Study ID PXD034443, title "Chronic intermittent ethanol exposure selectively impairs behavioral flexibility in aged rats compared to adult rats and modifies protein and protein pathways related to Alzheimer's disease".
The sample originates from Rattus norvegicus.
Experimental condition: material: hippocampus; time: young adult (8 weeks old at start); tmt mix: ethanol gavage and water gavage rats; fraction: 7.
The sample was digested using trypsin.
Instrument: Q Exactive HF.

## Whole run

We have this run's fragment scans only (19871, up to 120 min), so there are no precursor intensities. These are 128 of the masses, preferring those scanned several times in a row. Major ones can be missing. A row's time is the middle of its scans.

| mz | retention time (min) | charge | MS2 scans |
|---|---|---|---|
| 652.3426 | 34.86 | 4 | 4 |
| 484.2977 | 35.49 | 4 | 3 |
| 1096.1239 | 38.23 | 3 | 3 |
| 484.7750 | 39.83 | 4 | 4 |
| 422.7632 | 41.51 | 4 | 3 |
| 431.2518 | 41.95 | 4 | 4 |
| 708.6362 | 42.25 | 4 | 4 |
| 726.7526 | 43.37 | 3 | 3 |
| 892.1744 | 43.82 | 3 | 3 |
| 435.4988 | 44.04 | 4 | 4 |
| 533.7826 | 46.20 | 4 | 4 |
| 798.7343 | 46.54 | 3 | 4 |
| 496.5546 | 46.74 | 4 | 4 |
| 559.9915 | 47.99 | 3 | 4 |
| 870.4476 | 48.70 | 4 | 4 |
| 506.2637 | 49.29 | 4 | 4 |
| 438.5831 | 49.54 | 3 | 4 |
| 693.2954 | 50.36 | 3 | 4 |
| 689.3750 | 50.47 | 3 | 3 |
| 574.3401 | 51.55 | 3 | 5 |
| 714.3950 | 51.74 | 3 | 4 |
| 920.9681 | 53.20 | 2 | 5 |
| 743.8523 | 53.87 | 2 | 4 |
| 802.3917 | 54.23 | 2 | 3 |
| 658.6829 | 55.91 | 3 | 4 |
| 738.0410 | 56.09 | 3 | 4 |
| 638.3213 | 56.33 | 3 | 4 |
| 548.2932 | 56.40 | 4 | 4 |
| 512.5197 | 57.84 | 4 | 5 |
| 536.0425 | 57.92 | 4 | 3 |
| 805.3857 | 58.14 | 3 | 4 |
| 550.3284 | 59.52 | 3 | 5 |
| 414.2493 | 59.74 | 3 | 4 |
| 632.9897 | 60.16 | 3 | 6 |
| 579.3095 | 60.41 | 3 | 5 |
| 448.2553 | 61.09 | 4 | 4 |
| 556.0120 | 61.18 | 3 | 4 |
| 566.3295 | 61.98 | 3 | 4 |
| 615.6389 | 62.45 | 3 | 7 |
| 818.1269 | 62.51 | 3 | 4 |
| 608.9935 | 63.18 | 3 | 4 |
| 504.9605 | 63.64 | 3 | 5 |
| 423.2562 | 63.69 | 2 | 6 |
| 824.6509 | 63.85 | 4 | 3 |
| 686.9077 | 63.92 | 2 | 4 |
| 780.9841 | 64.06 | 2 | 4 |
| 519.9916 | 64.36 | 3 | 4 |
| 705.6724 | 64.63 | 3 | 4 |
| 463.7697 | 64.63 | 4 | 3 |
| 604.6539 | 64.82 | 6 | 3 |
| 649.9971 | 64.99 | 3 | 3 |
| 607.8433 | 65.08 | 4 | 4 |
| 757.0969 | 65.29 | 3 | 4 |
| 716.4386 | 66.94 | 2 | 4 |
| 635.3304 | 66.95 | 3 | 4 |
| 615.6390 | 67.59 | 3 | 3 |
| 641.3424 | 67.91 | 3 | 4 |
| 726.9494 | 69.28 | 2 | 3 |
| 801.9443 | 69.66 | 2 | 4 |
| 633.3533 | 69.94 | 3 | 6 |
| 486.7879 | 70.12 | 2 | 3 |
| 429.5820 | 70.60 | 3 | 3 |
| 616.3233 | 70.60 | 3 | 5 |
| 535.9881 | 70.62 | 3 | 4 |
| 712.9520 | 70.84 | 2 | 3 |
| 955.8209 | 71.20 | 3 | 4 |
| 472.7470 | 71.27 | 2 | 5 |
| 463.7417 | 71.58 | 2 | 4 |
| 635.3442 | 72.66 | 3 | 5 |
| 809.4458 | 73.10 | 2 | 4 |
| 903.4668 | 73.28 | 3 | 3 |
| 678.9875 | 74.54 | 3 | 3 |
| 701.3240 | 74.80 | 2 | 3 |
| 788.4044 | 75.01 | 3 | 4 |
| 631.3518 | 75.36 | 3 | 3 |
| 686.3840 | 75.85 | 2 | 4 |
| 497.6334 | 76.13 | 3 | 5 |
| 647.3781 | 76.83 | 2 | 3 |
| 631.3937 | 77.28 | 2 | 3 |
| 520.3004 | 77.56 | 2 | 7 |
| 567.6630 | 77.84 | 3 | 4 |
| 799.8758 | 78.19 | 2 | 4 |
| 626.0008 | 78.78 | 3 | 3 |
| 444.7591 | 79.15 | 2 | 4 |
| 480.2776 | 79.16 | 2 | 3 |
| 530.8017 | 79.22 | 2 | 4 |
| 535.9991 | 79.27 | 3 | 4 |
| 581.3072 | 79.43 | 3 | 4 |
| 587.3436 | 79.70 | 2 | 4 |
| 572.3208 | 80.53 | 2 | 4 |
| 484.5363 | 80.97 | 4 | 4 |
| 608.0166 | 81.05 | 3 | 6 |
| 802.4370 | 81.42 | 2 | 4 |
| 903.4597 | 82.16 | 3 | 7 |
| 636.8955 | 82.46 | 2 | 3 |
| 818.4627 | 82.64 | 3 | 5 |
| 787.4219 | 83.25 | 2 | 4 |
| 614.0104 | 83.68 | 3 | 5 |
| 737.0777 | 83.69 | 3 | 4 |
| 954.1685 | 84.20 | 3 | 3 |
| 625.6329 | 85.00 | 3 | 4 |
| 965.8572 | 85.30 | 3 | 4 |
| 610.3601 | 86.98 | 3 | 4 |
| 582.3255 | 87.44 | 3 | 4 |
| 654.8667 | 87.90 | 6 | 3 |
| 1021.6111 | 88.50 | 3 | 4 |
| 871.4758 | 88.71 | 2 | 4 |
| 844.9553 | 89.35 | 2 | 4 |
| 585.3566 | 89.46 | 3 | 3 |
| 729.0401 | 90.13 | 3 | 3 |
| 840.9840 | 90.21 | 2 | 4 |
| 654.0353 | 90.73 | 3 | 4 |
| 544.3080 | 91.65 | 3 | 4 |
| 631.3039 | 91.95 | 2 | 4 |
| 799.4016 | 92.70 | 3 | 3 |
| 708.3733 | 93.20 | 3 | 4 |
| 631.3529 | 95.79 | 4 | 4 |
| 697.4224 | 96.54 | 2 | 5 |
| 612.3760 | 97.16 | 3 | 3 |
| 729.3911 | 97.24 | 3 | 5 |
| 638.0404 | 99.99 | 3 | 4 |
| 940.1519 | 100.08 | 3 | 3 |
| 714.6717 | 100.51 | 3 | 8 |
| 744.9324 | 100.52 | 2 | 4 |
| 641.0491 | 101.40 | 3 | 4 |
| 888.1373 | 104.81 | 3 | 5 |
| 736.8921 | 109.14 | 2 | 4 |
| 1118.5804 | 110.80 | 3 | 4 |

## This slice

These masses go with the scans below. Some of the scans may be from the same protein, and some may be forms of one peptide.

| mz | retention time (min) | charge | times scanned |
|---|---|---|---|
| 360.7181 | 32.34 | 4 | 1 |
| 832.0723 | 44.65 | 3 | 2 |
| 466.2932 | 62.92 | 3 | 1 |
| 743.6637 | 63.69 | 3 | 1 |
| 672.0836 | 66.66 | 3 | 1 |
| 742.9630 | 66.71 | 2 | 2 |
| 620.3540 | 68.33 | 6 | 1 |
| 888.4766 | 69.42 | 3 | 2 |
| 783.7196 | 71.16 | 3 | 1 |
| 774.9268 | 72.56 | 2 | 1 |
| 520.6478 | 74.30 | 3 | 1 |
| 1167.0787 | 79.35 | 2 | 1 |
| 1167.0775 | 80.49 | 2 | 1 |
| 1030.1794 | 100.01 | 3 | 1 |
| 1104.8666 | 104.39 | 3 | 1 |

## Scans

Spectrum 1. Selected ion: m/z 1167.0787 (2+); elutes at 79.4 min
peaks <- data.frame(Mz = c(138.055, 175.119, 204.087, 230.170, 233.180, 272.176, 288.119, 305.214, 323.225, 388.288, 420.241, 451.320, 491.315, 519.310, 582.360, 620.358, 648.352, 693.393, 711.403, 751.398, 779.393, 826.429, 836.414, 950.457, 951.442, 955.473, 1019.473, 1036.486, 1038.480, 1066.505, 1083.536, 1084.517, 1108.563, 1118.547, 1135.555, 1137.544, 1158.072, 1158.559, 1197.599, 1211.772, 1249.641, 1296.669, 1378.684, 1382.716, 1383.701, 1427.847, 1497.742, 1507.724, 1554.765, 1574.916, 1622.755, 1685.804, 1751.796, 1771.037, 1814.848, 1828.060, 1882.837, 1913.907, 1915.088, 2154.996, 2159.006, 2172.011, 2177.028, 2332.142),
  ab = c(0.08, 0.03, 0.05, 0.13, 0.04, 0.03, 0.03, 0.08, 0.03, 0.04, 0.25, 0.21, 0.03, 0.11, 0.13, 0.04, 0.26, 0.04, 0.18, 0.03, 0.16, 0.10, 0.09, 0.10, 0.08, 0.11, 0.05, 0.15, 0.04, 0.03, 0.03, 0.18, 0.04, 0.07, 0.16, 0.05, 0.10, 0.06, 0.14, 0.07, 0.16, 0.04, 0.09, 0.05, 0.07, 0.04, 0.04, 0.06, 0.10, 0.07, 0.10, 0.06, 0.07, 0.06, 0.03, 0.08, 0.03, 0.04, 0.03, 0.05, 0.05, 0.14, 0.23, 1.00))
Peak assignments: y1 = 451.320, y2 = 582.360, y3 = 711.403, y4 = 826.429, y5 = 955.473, y6 = 1084.517, y7 = 1197.599, y8 = 1296.669, y9 = 1383.701, y10 = 1497.742, y11 = 1554.765, y12 = 1685.804, y13 = 1814.848, y14 = 1913.907, b1 = 420.241, b2 = 519.310, b3 = 648.352, b4 = 779.393, b5 = 836.414, b6 = 950.457, b9 = 1249.641, b10 = 1378.684, b11 = 1507.724, b12 = 1622.755, b13 = 1751.796, b14 = 1882.837, y3-18 = 693.393, y6-18 = 1066.505, b7-18 = 1019.473, b8-18 = 1118.547, a2 = 491.315, a3 = 620.358, a4 = 751.398, precursor-18^2 = 1158.072, precursor-17^2 = 1158.559, intact tag = 305.214
Best hit: (+304.21)-DVEMGNSVIEEN(+0.98)EMK(+304.21)
Confidence: very strong
From: Excitatory amino acid transporter 1 (Slc1a3, P24942)

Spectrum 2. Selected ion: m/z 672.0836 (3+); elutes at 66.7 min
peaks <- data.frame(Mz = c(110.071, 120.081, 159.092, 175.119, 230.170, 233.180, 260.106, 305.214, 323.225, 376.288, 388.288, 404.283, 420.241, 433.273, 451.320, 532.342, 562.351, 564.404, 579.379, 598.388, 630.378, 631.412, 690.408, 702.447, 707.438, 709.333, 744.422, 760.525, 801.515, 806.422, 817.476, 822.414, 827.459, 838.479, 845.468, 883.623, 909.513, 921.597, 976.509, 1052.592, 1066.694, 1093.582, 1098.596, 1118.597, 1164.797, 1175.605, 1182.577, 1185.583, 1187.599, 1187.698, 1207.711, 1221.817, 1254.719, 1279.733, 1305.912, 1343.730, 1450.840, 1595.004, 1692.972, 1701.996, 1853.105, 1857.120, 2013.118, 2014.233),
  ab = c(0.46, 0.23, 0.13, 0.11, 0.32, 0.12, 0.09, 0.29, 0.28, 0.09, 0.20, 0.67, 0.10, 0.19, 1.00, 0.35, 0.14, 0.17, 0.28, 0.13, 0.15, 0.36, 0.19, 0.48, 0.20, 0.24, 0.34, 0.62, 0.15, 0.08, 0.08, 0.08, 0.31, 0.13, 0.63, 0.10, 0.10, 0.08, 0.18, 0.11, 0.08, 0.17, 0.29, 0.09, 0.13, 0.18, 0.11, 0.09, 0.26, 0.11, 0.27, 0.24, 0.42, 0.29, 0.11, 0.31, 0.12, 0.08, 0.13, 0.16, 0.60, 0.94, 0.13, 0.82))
Peak assignments: y1 = 451.320, y2 = 564.404, y4 = 760.525, y6 = 1305.912, y9 = 1595.004, y9^3 = 532.342, b1 = 420.241, b4 = 709.333, b5 = 822.414, b6 = 1254.719, b8 = 1450.840, precursor = 2014.233, intact tag = 305.214
Best hit: (+304.21)-DSSDLK(+304.21)PVLK(+304.21)
Confidence: very strong
From: T-kininogen 2 (P08932) (or a close relative)

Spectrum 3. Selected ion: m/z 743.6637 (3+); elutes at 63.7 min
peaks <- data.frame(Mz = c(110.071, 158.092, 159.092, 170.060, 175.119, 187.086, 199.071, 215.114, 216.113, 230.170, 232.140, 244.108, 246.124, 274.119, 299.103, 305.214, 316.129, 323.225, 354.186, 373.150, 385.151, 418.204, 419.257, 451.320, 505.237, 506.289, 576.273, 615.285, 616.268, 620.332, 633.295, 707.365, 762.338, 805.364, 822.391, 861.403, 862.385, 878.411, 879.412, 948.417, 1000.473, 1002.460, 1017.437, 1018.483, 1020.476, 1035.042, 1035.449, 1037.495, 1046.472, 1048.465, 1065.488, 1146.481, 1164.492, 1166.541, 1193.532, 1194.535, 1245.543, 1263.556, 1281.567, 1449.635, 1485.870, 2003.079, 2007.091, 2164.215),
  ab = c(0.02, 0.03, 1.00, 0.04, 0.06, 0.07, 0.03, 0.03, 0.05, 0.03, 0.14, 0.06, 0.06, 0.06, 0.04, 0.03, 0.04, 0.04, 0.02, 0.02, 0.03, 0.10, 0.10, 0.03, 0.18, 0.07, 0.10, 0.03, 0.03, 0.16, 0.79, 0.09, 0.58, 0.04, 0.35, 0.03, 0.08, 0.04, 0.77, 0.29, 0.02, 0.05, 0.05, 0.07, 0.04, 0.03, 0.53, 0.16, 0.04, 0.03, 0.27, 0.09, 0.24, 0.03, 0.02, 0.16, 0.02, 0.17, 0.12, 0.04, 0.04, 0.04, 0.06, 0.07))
Peak assignments: y1 = 175.119, y2 = 232.140, y4 = 418.204, y5 = 505.237, y6 = 576.273, y7 = 633.295, y8 = 762.338, y9 = 948.417, y10 = 1035.449, y11 = 1164.492, b1 = 419.257, b2 = 506.289, b3 = 620.332, b4 = 707.365, b5 = 822.391, b6 = 879.412, b7 = 1065.488, b8 = 1194.535, b9 = 1281.567, y1-17 = 158.092, y2-17 = 215.114, y7-18 = 615.285, y7-17 = 616.268, y10-18 = 1017.437, y11-18 = 1146.481, b5-17 = 805.364, b6-18 = 861.403, b6-17 = 862.385, b7-17 = 1048.465, b9-18 = 1263.556, b10-18 = 1449.635, a7 = 1037.495, a8 = 1166.541, int. GW-28 = 216.113, int. GW = 244.108, int. SW-28 = 246.124, int. SW = 274.119, int. WE = 316.129, int. GWE = 373.150, imm W = 159.092, intact tag = 305.214
Best hit: (+304.21)-NSNSDGWESWEGASGEGR
Confidence: very strong
From: ADP-ribosylation factor GTPase-activating protein 1 (Arfgap1, Q62848)

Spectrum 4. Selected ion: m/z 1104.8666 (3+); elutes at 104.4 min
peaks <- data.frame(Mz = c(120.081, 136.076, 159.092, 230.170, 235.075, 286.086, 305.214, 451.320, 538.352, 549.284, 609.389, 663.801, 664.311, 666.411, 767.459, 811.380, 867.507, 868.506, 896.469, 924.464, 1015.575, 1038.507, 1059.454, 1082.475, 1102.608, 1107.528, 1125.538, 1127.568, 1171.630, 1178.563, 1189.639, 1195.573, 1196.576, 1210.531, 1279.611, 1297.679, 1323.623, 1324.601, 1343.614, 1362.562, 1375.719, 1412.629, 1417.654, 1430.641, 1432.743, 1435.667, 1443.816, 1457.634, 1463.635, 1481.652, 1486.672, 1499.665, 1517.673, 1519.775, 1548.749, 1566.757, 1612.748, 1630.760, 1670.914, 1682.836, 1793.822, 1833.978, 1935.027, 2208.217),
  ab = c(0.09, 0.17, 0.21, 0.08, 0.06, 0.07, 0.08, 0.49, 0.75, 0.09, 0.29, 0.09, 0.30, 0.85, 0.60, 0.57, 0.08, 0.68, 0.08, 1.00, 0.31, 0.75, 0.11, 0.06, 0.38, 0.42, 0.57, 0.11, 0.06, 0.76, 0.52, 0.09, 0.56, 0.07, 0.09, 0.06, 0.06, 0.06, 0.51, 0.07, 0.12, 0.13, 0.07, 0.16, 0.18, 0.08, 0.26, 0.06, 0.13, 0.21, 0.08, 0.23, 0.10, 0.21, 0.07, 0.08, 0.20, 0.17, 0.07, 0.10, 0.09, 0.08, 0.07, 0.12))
Peak assignments: y1 = 451.320, y2 = 538.352, y3 = 609.389, y4 = 666.411, y5 = 767.459, y6 = 868.506, y7 = 1015.575, y8 = 1102.608, y9 = 1189.639, y10 = 1375.719, y11 = 1432.743, y12 = 1519.775, y13 = 1682.836, b2 = 549.284, b3 = 664.311, b4 = 811.380, b5 = 924.464, b6 = 1038.507, b7 = 1125.538, b8 = 1196.576, b9 = 1343.614, b10 = 1430.641, b11 = 1517.673, b12 = 1630.760, b13 = 1793.822, y9-18 = 1171.630, b7-18 = 1107.528, b8-18 = 1178.563, b9-64 = 1279.611, b10-18 = 1412.629, b11-18 = 1499.665, b12-64 = 1566.757, b12-18 = 1612.748, a5 = 896.469, int. M(+15.99)S = 235.075, imm F = 120.081, imm Y = 136.076, imm W = 159.092, intact tag = 305.214
Best hit: (+304.21)-EDDFLNSAM(+15.99)SSLYSGWSSFTTGASK(+304.21)
Confidence: very strong
From: ADP-ribosylation factor GTPase-activating protein 1 (Arfgap1, Q62848)

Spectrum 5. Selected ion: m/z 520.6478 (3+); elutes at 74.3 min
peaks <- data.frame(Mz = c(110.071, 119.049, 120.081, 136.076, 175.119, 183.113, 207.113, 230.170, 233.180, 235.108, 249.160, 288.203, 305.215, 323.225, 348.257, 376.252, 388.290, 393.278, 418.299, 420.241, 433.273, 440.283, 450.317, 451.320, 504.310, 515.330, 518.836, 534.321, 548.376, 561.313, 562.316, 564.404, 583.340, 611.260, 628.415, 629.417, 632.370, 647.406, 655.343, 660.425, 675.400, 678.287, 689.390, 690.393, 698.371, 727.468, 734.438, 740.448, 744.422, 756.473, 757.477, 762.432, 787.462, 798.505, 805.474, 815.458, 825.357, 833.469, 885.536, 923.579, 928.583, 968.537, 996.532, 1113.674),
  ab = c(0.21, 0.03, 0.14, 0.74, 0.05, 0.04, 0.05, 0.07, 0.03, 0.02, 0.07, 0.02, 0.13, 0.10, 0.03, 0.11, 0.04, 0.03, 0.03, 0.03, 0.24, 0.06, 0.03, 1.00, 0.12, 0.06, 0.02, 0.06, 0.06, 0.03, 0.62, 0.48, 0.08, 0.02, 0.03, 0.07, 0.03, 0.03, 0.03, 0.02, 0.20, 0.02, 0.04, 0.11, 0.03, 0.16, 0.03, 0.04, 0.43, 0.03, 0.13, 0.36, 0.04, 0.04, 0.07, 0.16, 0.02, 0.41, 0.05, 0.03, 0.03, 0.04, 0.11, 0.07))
Peak assignments: y1 = 451.320, y2 = 564.404, y3 = 727.468, y4 = 798.505, y5 = 885.536, b1 = 433.273, b2 = 562.316, b3 = 675.400, b4 = 762.432, b5 = 833.469, b6 = 996.532, b4-18 = 744.422, b5-18 = 815.458, a2 = 534.321, a3 = 647.406, a4 = 734.438, a5 = 805.474, a6 = 968.537, int. AY-28 = 207.113, int. AY = 235.108, imm Y = 136.076, intact tag = 305.215
Best hit: (+304.21)-QELSAYIK(+304.21)
Confidence: very strong
From: Tetratricopeptide repeat protein 39C (Ttc39c, Q0VGK2)
Probable co-eluting peptide: (+304.21)-AQQGLQLQVLR, charge 3, m/z 519.98; its peaks: y1 = 175.119, y2 = 288.203, b2 = 504.310, y4 = 515.330, y5 = 628.415, b3 = 632.370, b4 = 689.390, y6 = 756.473

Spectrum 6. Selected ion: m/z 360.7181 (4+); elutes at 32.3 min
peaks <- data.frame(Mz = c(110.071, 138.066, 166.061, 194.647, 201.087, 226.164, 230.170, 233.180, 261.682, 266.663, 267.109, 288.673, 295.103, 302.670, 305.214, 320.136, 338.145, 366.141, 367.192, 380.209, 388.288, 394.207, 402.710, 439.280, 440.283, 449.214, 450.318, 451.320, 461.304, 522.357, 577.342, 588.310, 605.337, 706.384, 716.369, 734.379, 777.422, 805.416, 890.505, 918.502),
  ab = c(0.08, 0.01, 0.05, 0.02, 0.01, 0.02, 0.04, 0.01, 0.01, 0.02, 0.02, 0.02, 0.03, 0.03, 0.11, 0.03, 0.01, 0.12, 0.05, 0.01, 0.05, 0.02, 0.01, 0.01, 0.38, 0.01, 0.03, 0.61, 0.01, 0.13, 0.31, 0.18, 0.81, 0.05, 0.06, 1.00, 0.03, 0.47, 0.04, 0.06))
Peak assignments: y1 = 451.320, y1^2 = 226.164, y2 = 522.357, y2^2 = 261.682, b2 = 605.337, b3 = 734.379, b4 = 805.416, b5 = 918.502, b3-18 = 716.369, b4-18^2 = 394.207, a1 = 440.283, a2 = 577.342, a3 = 706.384, a4 = 777.422, a5 = 890.505, int. EA = 201.087, int. HE = 267.109, int. HEA-18 = 320.136, int. HEA = 338.145, imm H = 110.071, intact tag = 305.214
Best hit: (+304.21)-YHEALAK(+304.21)
Confidence: very strong
From: Superoxide dismutase [Mn], mitochondrial (Sod2, P07895)

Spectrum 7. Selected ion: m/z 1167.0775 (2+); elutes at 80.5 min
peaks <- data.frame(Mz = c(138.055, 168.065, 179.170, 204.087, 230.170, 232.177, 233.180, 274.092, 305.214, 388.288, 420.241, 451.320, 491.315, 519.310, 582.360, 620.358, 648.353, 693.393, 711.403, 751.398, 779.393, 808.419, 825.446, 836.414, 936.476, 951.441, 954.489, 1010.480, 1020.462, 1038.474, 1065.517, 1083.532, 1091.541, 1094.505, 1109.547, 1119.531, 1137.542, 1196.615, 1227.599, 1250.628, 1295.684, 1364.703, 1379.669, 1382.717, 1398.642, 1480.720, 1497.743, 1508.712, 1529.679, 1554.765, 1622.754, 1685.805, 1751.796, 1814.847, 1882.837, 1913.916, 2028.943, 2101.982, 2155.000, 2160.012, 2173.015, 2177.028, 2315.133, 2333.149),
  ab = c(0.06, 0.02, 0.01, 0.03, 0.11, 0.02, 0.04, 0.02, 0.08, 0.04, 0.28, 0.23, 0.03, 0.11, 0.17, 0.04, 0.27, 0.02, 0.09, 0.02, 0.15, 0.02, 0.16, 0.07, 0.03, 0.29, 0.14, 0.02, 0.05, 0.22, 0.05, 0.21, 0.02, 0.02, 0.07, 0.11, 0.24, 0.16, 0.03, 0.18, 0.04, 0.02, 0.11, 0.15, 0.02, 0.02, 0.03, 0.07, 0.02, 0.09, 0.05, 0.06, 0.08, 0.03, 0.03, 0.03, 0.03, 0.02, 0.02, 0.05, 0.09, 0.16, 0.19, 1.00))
The same precursor as scan 1. A modification may sit on another residue here, which would move the fragments between the two sites. Recurring here: that scan's y1, y2, y3, y10, y11, y12, y13 and y14.
Peak assignments: y1 = 451.320, y2 = 582.360, y3 = 711.403, y4 = 825.446, y5 = 954.489, y6 = 1083.532, y7 = 1196.615, y8 = 1295.684, y9 = 1382.717, y10 = 1497.743, y11 = 1554.765, y12 = 1685.805, y13 = 1814.847, y14 = 1913.916, b1 = 420.241, b2 = 519.310, b3 = 648.353, b4 = 779.393, b5 = 836.414, b6 = 951.441, b7 = 1038.474, b8 = 1137.542, b9 = 1250.628, b10 = 1379.669, b11 = 1508.712, b12 = 1622.754, b13 = 1751.796, b14 = 1882.837, y3-18 = 693.393, y4-17 = 808.419, y5-18 = 936.476, y6-18 = 1065.517, y9-18 = 1364.703, y10-17 = 1480.720, b7-18 = 1020.462, b8-18 = 1119.531, a2 = 491.315, a3 = 620.358, a4 = 751.398, a7 = 1010.480, a8 = 1109.547, precursor = 2333.149, intact tag = 305.214
Best hit: (+304.21)-DVEMGN(+0.98)SVIEENEMK(+304.21)
Confidence: very strong
From: Excitatory amino acid transporter 1 (Slc1a3, P24942)

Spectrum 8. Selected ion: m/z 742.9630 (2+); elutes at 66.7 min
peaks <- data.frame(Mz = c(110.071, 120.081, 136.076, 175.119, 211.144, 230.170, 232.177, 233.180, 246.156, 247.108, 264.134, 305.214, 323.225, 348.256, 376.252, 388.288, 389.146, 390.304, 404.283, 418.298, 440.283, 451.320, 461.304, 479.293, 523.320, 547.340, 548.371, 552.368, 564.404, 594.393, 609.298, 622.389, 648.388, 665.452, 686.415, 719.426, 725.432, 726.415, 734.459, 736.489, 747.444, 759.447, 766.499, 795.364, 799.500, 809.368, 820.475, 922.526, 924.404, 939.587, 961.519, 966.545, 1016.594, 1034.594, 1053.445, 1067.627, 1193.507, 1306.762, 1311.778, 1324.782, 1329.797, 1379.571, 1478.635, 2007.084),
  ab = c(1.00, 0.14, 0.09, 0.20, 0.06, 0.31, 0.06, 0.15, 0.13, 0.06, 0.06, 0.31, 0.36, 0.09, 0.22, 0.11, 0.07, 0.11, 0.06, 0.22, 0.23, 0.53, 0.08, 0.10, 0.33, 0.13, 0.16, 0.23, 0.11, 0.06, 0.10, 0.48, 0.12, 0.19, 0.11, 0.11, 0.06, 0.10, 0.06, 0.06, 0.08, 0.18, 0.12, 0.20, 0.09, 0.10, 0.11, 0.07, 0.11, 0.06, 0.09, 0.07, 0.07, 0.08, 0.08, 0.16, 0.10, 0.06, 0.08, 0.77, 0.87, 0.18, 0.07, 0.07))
Peak assignments: y1 = 451.320, y2 = 564.404, y3 = 665.452, y4 = 766.499, y7 = 1067.627, b1 = 418.298, b2 = 547.340, b3 = 648.388, b4 = 719.426, b5 = 820.475, b7-18 = 1016.594, a1 = 390.304, intact tag = 305.214
Best hit: (+304.21)-IETATTLK(+304.21)
Confidence: very strong
From: Importin N-terminal domain-containing protein (Ipo11, A0ABK0LEZ4)

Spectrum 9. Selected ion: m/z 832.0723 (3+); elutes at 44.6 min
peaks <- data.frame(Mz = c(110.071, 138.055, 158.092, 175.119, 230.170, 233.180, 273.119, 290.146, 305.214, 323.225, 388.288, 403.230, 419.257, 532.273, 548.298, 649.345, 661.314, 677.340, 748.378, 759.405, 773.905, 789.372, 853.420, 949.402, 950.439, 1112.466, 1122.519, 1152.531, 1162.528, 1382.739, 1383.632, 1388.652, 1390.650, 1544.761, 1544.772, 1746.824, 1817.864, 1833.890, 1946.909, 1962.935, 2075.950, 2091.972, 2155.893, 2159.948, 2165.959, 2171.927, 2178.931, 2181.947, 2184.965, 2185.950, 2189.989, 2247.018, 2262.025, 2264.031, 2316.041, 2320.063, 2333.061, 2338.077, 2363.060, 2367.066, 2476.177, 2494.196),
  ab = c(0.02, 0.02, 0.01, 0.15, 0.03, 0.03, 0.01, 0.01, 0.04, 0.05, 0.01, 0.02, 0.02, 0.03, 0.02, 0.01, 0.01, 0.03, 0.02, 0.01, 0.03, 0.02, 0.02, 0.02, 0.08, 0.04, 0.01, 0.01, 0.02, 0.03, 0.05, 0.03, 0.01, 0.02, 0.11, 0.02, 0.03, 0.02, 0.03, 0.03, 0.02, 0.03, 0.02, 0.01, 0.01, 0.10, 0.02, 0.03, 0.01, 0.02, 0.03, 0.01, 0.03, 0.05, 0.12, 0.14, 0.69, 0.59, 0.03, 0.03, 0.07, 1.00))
Peak assignments: y1 = 175.119, y2 = 290.146, y3 = 403.230, y4 = 532.273, y5 = 661.314, y6 = 789.372, y7 = 949.402, y8 = 1112.466, y9 = 1544.772, y11 = 1746.824, y12 = 1817.864, y13 = 1946.909, y14 = 2075.950, b1 = 419.257, b2 = 548.298, b3 = 677.340, b4 = 748.378, b6 = 950.439, b7 = 1382.739, b9^2 = 853.420, b10 = 1833.890, b11 = 1962.935, b12 = 2091.972, y1-17 = 158.092, y2-17 = 273.119, a3 = 649.345, precursor = 2494.196, intact tag = 305.214
Best hit: (+304.21)-NEEASDK(+304.21)YC(+57.02)QEELDR
Confidence: very strong
From: Guanylate binding protein family member 6 (Abcg3, A0A8I6A0D0)

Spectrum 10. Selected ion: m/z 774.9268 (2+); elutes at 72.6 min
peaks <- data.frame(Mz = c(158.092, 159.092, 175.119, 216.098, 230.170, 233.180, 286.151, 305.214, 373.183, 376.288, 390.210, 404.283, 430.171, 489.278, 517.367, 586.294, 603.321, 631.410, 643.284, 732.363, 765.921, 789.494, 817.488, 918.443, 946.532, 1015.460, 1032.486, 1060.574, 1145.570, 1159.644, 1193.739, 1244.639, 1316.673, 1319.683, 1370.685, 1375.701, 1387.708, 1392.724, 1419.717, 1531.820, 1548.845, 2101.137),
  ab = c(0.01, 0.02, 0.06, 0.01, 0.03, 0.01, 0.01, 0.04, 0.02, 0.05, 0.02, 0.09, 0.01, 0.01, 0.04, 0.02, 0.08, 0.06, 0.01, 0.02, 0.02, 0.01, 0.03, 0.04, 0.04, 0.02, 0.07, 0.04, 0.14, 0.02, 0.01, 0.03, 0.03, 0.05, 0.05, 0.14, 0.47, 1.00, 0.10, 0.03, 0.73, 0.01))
Peak assignments: y1 = 175.119, y3 = 390.210, y4 = 489.278, y5 = 603.321, y6 = 732.363, y7 = 918.443, y8 = 1032.486, y9 = 1145.570, b1 = 404.283, b2 = 517.367, b3 = 631.410, b4 = 817.488, b5 = 946.532, b6 = 1060.574, b7 = 1159.644, y1-17 = 158.092, y2-17 = 286.151, y3-17 = 373.183, y5-17 = 586.294, y8-17 = 1015.460, a1 = 376.288, a4 = 789.494, precursor-18^2 = 765.921, precursor = 1548.845, int. NWE = 430.171, imm W = 159.092, intact tag = 305.214
Best hit: (+304.21)-VINWENVSQR
Confidence: very strong
From: Superoxide dismutase [Mn], mitochondrial (Sod2, P07895)

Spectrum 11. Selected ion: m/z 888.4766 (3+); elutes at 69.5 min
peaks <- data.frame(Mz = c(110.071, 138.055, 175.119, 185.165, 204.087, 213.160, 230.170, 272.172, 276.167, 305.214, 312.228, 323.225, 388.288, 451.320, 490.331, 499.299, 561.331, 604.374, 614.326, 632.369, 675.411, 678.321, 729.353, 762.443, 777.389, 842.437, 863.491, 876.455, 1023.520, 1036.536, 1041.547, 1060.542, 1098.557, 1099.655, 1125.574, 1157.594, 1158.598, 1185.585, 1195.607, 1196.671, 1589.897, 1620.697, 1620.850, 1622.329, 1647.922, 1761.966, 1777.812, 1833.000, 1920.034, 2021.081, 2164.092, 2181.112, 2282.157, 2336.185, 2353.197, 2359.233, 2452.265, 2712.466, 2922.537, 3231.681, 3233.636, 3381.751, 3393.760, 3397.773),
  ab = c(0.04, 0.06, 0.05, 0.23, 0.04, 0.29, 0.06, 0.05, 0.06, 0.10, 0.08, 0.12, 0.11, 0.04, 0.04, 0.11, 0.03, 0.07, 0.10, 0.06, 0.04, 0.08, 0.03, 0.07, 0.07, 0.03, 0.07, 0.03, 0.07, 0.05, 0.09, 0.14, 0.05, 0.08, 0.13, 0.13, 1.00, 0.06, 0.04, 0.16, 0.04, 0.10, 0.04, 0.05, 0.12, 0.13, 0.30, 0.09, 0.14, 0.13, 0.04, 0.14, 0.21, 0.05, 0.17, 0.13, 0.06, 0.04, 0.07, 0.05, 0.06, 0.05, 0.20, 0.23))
Peak assignments: y1 = 175.119, y2 = 276.167, y5 = 678.321, y6 = 777.389, y7 = 876.455, y9 = 1060.542, y10 = 1157.594, y11 = 1589.897, b2 = 213.160, b3 = 312.228, a2 = 185.165, intact tag = 305.214
Best hit: VLVATC(+57.02)TSANGK(+304.21)PPSVVSWETR
Confidence: strong
From: Nectin-1 (Nectin1, A6J3U6)

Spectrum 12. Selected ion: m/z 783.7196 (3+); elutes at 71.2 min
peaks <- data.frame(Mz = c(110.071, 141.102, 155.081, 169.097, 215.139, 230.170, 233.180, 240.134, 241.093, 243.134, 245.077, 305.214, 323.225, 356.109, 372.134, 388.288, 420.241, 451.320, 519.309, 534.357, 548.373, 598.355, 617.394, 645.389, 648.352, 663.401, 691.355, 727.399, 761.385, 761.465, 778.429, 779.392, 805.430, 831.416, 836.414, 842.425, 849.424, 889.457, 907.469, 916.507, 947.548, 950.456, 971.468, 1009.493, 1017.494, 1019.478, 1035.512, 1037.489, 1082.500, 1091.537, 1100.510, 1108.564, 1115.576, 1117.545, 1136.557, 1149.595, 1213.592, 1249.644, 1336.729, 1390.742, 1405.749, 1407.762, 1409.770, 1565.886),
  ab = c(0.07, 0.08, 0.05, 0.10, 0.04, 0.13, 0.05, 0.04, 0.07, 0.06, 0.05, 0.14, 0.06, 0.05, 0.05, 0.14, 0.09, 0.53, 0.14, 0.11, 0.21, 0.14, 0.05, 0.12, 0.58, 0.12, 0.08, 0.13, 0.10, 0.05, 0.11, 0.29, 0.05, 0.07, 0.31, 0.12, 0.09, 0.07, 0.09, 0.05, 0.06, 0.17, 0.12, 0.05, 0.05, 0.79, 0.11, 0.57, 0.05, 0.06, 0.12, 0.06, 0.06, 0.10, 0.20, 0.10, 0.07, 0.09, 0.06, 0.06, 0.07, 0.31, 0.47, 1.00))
Compared with scan 1, this peptide measures about 15.99 Da heavier. The peaks in common include that scan's b1, b2, b3, b4, b5, b6, b9 and y1. Moved by the same mass: scan 1's y2 to 598.355, y3 to 727.399, y4 to 842.425, y5 to 971.468, y6 to 1100.510.
Peak assignments: y1 = 451.320, y2 = 598.355, y3 = 727.399, y4 = 842.425, y5 = 971.468, y6 = 1100.510, y7 = 1213.592, b1 = 420.241, b2 = 519.309, b3 = 648.352, b4 = 779.392, b5 = 836.414, b6 = 950.456, b7 = 1037.489, b8 = 1136.557, b9 = 1249.644, y2-64 = 534.357, y3-64 = 663.401, y4-64 = 778.429, y5-64 = 907.469, y6-18 = 1082.500, y7-64 = 1149.595, b4-18 = 761.385, b7-18 = 1019.478, a7 = 1009.493, a8 = 1108.564, int. IE-28 = 215.139, int. IE = 243.134, int. EN(+0.98) = 245.077, intact tag = 305.214
Best hit: (+304.21)-DVEMGNSVIEEN(+0.98)EM(+15.99)K(+304.21)
Confidence: very strong
From: Excitatory amino acid transporter 1 (Slc1a3, P24942)

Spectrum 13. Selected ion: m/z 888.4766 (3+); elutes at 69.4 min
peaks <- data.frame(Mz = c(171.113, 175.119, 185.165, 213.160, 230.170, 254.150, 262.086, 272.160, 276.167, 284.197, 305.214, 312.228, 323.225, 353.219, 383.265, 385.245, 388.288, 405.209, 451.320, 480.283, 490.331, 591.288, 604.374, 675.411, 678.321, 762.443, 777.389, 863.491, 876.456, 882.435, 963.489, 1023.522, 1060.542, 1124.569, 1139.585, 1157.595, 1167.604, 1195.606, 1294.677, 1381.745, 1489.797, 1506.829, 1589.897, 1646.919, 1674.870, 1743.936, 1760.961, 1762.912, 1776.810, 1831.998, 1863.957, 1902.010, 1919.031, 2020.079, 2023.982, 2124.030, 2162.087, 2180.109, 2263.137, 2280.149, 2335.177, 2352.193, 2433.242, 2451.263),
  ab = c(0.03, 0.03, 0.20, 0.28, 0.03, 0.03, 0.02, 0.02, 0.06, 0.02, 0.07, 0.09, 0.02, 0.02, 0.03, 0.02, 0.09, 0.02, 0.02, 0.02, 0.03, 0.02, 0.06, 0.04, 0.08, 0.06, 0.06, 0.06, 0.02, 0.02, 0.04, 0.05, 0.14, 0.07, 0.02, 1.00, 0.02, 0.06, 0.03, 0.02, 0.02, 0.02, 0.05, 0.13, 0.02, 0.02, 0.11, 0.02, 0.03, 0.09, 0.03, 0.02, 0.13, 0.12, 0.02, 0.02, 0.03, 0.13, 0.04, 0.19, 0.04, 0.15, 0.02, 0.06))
The same precursor as scan 11 and at about the same time. Shared peaks include that scan's y1, y2, y5, y6, y7, y9, y10 and y11.
Peak assignments: y1 = 175.119, y2 = 276.167, y3 = 405.209, y4 = 591.288, y5 = 678.321, y6 = 777.389, y7 = 876.456, y8 = 963.489, y9 = 1060.542, y10 = 1157.595, y11 = 1589.897, y12 = 1646.919, y13 = 1760.961, y14 = 1831.998, y15 = 1919.031, y16 = 2020.079, y17 = 2180.109, y19 = 2352.193, y20 = 2451.263, b2 = 213.160, b3 = 312.228, b4 = 383.265, b12 = 1506.829, y10-18 = 1139.585, y13-17 = 1743.936, y15-17 = 1902.010, y17-18 = 2162.087, y18-18 = 2263.137, y19-17 = 2335.177, y19-18^2 = 1167.604, y20-18 = 2433.242, b12-17 = 1489.797, a2 = 185.165, int. VA = 171.113, int. VAT-18 = 254.150, int. TC(+57.02) = 262.086, int. VAT = 272.160, int. LVA = 284.197, int. LVAT = 385.245, int. PPSVV = 480.283, int. GK(+304.21) = 490.331, int. NGK(+304.21) = 604.374, int. ANGK(+304.21) = 675.411, intact tag = 305.214
Best hit: VLVATC(+57.02)TSANGK(+304.21)PPSVVSWETR
Confidence: very strong
From: Nectin-1 (Nectin1, A6J3U6)

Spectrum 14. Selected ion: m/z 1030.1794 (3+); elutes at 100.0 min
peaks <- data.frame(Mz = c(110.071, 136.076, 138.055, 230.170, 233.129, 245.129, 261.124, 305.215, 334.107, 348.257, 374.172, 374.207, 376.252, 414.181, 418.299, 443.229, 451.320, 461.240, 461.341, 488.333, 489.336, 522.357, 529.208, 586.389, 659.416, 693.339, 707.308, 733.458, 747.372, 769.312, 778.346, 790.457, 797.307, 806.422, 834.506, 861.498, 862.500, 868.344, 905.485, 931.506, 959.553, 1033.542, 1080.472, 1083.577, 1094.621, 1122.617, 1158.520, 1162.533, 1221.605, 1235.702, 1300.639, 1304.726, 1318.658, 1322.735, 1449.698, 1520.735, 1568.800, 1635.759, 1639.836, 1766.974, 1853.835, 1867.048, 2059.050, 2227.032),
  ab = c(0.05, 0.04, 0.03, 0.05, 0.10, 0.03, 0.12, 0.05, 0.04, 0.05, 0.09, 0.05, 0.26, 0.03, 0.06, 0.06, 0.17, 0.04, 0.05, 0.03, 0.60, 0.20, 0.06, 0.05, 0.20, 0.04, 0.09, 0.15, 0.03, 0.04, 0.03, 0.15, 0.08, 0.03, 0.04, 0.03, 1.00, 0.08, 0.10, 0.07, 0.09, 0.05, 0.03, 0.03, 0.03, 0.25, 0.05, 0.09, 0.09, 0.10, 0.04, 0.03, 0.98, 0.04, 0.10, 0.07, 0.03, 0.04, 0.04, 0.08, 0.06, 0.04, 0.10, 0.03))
Peak assignments: y1 = 451.320, y2 = 522.357, y3 = 659.416, y4 = 790.457, y5 = 905.485, y6 = 1033.542, y8 = 1221.605, y9 = 1318.658, y10 = 1449.698, y11 = 1520.735, y12 = 1635.759, y14 = 1853.835, y17 = 2227.032, b1 = 376.252, b2 = 489.336, b3 = 586.389, b4 = 733.458, b5 = 862.500, b6 = 959.553, b7 = 1122.617, b8 = 1235.702, b9 = 1322.735, b11 = 1568.800, b12 = 1639.836, y9-18 = 1300.639, b9-18 = 1304.726, a1 = 348.257, a2 = 461.341, a5 = 834.506, a7 = 1094.621, int. PY-28 = 233.129, int. PF = 245.129, int. PY = 261.124, int. SMD = 334.107, int. PFE = 374.172, int. PYI = 374.207, int. PGMQ = 414.181, int. PYIS = 461.240, int. PGMQD = 529.208, int. PYISMD = 707.308, int. PFEPYI = 747.372, imm H = 110.071, imm Y = 136.076, intact tag = 305.215
Best hit: (+304.21)-AIPFEPYISMDAMPGMQDMHAK(+304.21)
Confidence: very strong
From: NIPA-like domain containing 3 (Nipal3, A0A8I5YC77)

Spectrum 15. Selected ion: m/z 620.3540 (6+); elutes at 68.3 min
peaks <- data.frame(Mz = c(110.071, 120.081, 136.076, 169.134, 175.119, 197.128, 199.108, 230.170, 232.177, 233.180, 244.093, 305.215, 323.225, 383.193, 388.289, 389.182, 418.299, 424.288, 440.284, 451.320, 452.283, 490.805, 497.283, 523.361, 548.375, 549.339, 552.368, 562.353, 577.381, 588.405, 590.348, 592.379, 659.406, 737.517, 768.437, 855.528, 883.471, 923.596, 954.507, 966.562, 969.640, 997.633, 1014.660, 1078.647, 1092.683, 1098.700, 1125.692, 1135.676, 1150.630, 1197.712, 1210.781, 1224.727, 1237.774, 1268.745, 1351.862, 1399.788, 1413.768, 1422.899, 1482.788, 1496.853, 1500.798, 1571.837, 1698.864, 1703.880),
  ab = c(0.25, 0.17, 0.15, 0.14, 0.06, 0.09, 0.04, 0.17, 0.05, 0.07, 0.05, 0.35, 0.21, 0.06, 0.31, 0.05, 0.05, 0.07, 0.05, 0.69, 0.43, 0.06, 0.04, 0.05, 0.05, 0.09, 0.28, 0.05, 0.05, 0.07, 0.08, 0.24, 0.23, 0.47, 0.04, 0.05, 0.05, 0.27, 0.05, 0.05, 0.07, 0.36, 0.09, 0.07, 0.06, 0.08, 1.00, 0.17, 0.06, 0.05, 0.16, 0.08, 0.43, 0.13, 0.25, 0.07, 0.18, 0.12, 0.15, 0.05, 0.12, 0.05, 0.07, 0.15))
Peak assignments: y1 = 451.320, y2 = 552.368, y4 = 768.437, y5 = 883.471, y6 = 954.507, y8 = 1150.630, b1 = 737.517, b3 = 997.633, b4 = 1125.692, b6 = 1351.862, b7 = 1422.899, b3-17^2 = 490.805, a3 = 969.640, int. PVAD = 383.193, int. PYQ = 389.182, int. PEK(+304.21) = 659.406, int. PEK(+304.21)PV = 855.528, imm Y = 136.076, intact tag = 305.215
Best hit: (+304.21)-K(+304.21)PYQLIAQDNEPEK(+304.21)PVADSETK(+304.21)
Confidence: very strong
From: Excitatory amino acid transporter 1 (Slc1a3, P24942)

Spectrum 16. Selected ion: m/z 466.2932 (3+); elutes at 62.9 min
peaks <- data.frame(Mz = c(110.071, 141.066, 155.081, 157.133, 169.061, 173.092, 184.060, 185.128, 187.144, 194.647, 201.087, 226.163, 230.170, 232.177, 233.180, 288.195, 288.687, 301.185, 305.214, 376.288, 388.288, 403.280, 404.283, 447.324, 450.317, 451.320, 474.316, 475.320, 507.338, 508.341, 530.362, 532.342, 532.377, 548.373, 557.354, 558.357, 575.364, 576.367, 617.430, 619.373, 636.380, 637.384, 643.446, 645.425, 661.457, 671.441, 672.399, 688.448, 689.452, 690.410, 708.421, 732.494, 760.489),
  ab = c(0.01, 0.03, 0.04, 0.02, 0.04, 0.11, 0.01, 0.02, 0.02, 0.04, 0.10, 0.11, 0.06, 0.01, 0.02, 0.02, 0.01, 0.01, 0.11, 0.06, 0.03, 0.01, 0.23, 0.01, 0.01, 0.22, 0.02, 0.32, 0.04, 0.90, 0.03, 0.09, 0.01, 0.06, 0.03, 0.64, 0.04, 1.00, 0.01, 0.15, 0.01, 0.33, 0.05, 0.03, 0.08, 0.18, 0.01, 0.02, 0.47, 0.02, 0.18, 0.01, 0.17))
Peak assignments: y1 = 451.320, y1^2 = 226.163, y2 = 508.341, y3 = 637.384, y4 = 708.421, b1 = 404.283, b2 = 475.320, b3 = 576.367, b4 = 689.452, b5 = 760.489, y3-18 = 619.373, y4-18 = 690.410, b3-18 = 558.357, b4-18 = 671.441, a1 = 376.288, a2 = 447.324, a3 = 548.373, a4 = 661.457, a5 = 732.494, int. AT-18 = 155.081, int. LA-28 = 157.133, int. AT = 173.092, int. LA = 185.128, int. AE = 201.087, intact tag = 305.214
Best hit: (+304.21)-VATLAEGK(+304.21)
Confidence: very strong
From: ADP-ribosylation factor GTPase-activating protein 1 (Arfgap1, Q62848)

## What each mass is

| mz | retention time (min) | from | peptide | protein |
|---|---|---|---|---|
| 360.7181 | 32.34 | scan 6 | (+304.21)-YHEALAK(+304.21) | Sod2 |
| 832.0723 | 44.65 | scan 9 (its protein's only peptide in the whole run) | (+304.21)-NEEASDK(+304.21)YC(+57.02)QEELDR | Abcg3 (rests on one peptide) |
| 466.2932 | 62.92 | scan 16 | (+304.21)-VATLAEGK(+304.21) | Arfgap1 |
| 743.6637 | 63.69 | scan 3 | (+304.21)-NSNSDGWESWEGASGEGR | Arfgap1 |
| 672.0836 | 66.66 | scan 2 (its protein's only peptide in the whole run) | (+304.21)-DSSDLK(+304.21)PVLK(+304.21) | T-kininogen 2 (P08932) (or a close relative) (rests on one peptide) |
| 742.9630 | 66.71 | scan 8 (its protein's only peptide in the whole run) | (+304.21)-IETATTLK(+304.21) | Ipo11 (rests on one peptide) |
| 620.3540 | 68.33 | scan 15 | (+304.21)-K(+304.21)PYQLIAQDNEPEK(+304.21)PVADSETK(+304.21) | Slc1a3 |
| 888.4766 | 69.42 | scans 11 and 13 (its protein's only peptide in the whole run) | VLVATC(+57.02)TSANGK(+304.21)PPSVVSWETR | Nectin1 (rests on one peptide) |
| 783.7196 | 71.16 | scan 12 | (+304.21)-DVEMGNSVIEEN(+0.98)EM(+15.99)K(+304.21) | Slc1a3 |
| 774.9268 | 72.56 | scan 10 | (+304.21)-VINWENVSQR | Sod2 |
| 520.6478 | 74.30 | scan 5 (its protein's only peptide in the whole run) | (+304.21)-QELSAYIK(+304.21) | Ttc39c (rests on one peptide) |
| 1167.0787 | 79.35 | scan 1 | (+304.21)-DVEMGNSVIEEN(+0.98)EMK(+304.21) | Slc1a3 |
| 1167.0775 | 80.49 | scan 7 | (+304.21)-DVEMGN(+0.98)SVIEENEMK(+304.21) | Slc1a3 |
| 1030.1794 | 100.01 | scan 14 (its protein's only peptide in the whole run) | (+304.21)-AIPFEPYISMDAMPGMQDMHAK(+304.21) | Nipal3 (rests on one peptide) |
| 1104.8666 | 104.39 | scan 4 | (+304.21)-EDDFLNSAM(+15.99)SSLYSGWSSFTTGASK(+304.21) | Arfgap1 |

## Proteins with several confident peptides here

- Scans 1, 7, 12 and 15: 2 peptides of Excitatory amino acid transporter 1 (Slc1a3, P24942). These scans cover residues 506-542 of its 543 residues.
- Scans 3, 4 and 16: 3 peptides of ADP-ribosylation factor GTPase-activating protein 1 (Arfgap1, Q62848). These scans cover residues 115-122, 196-220 and 376-393 of its 415 residues.
- Scans 6 and 10: 2 peptides of Superoxide dismutase [Mn], mitochondrial (Sod2, P07895). These scans cover residues 69-75 and 207-216 of its 222 residues.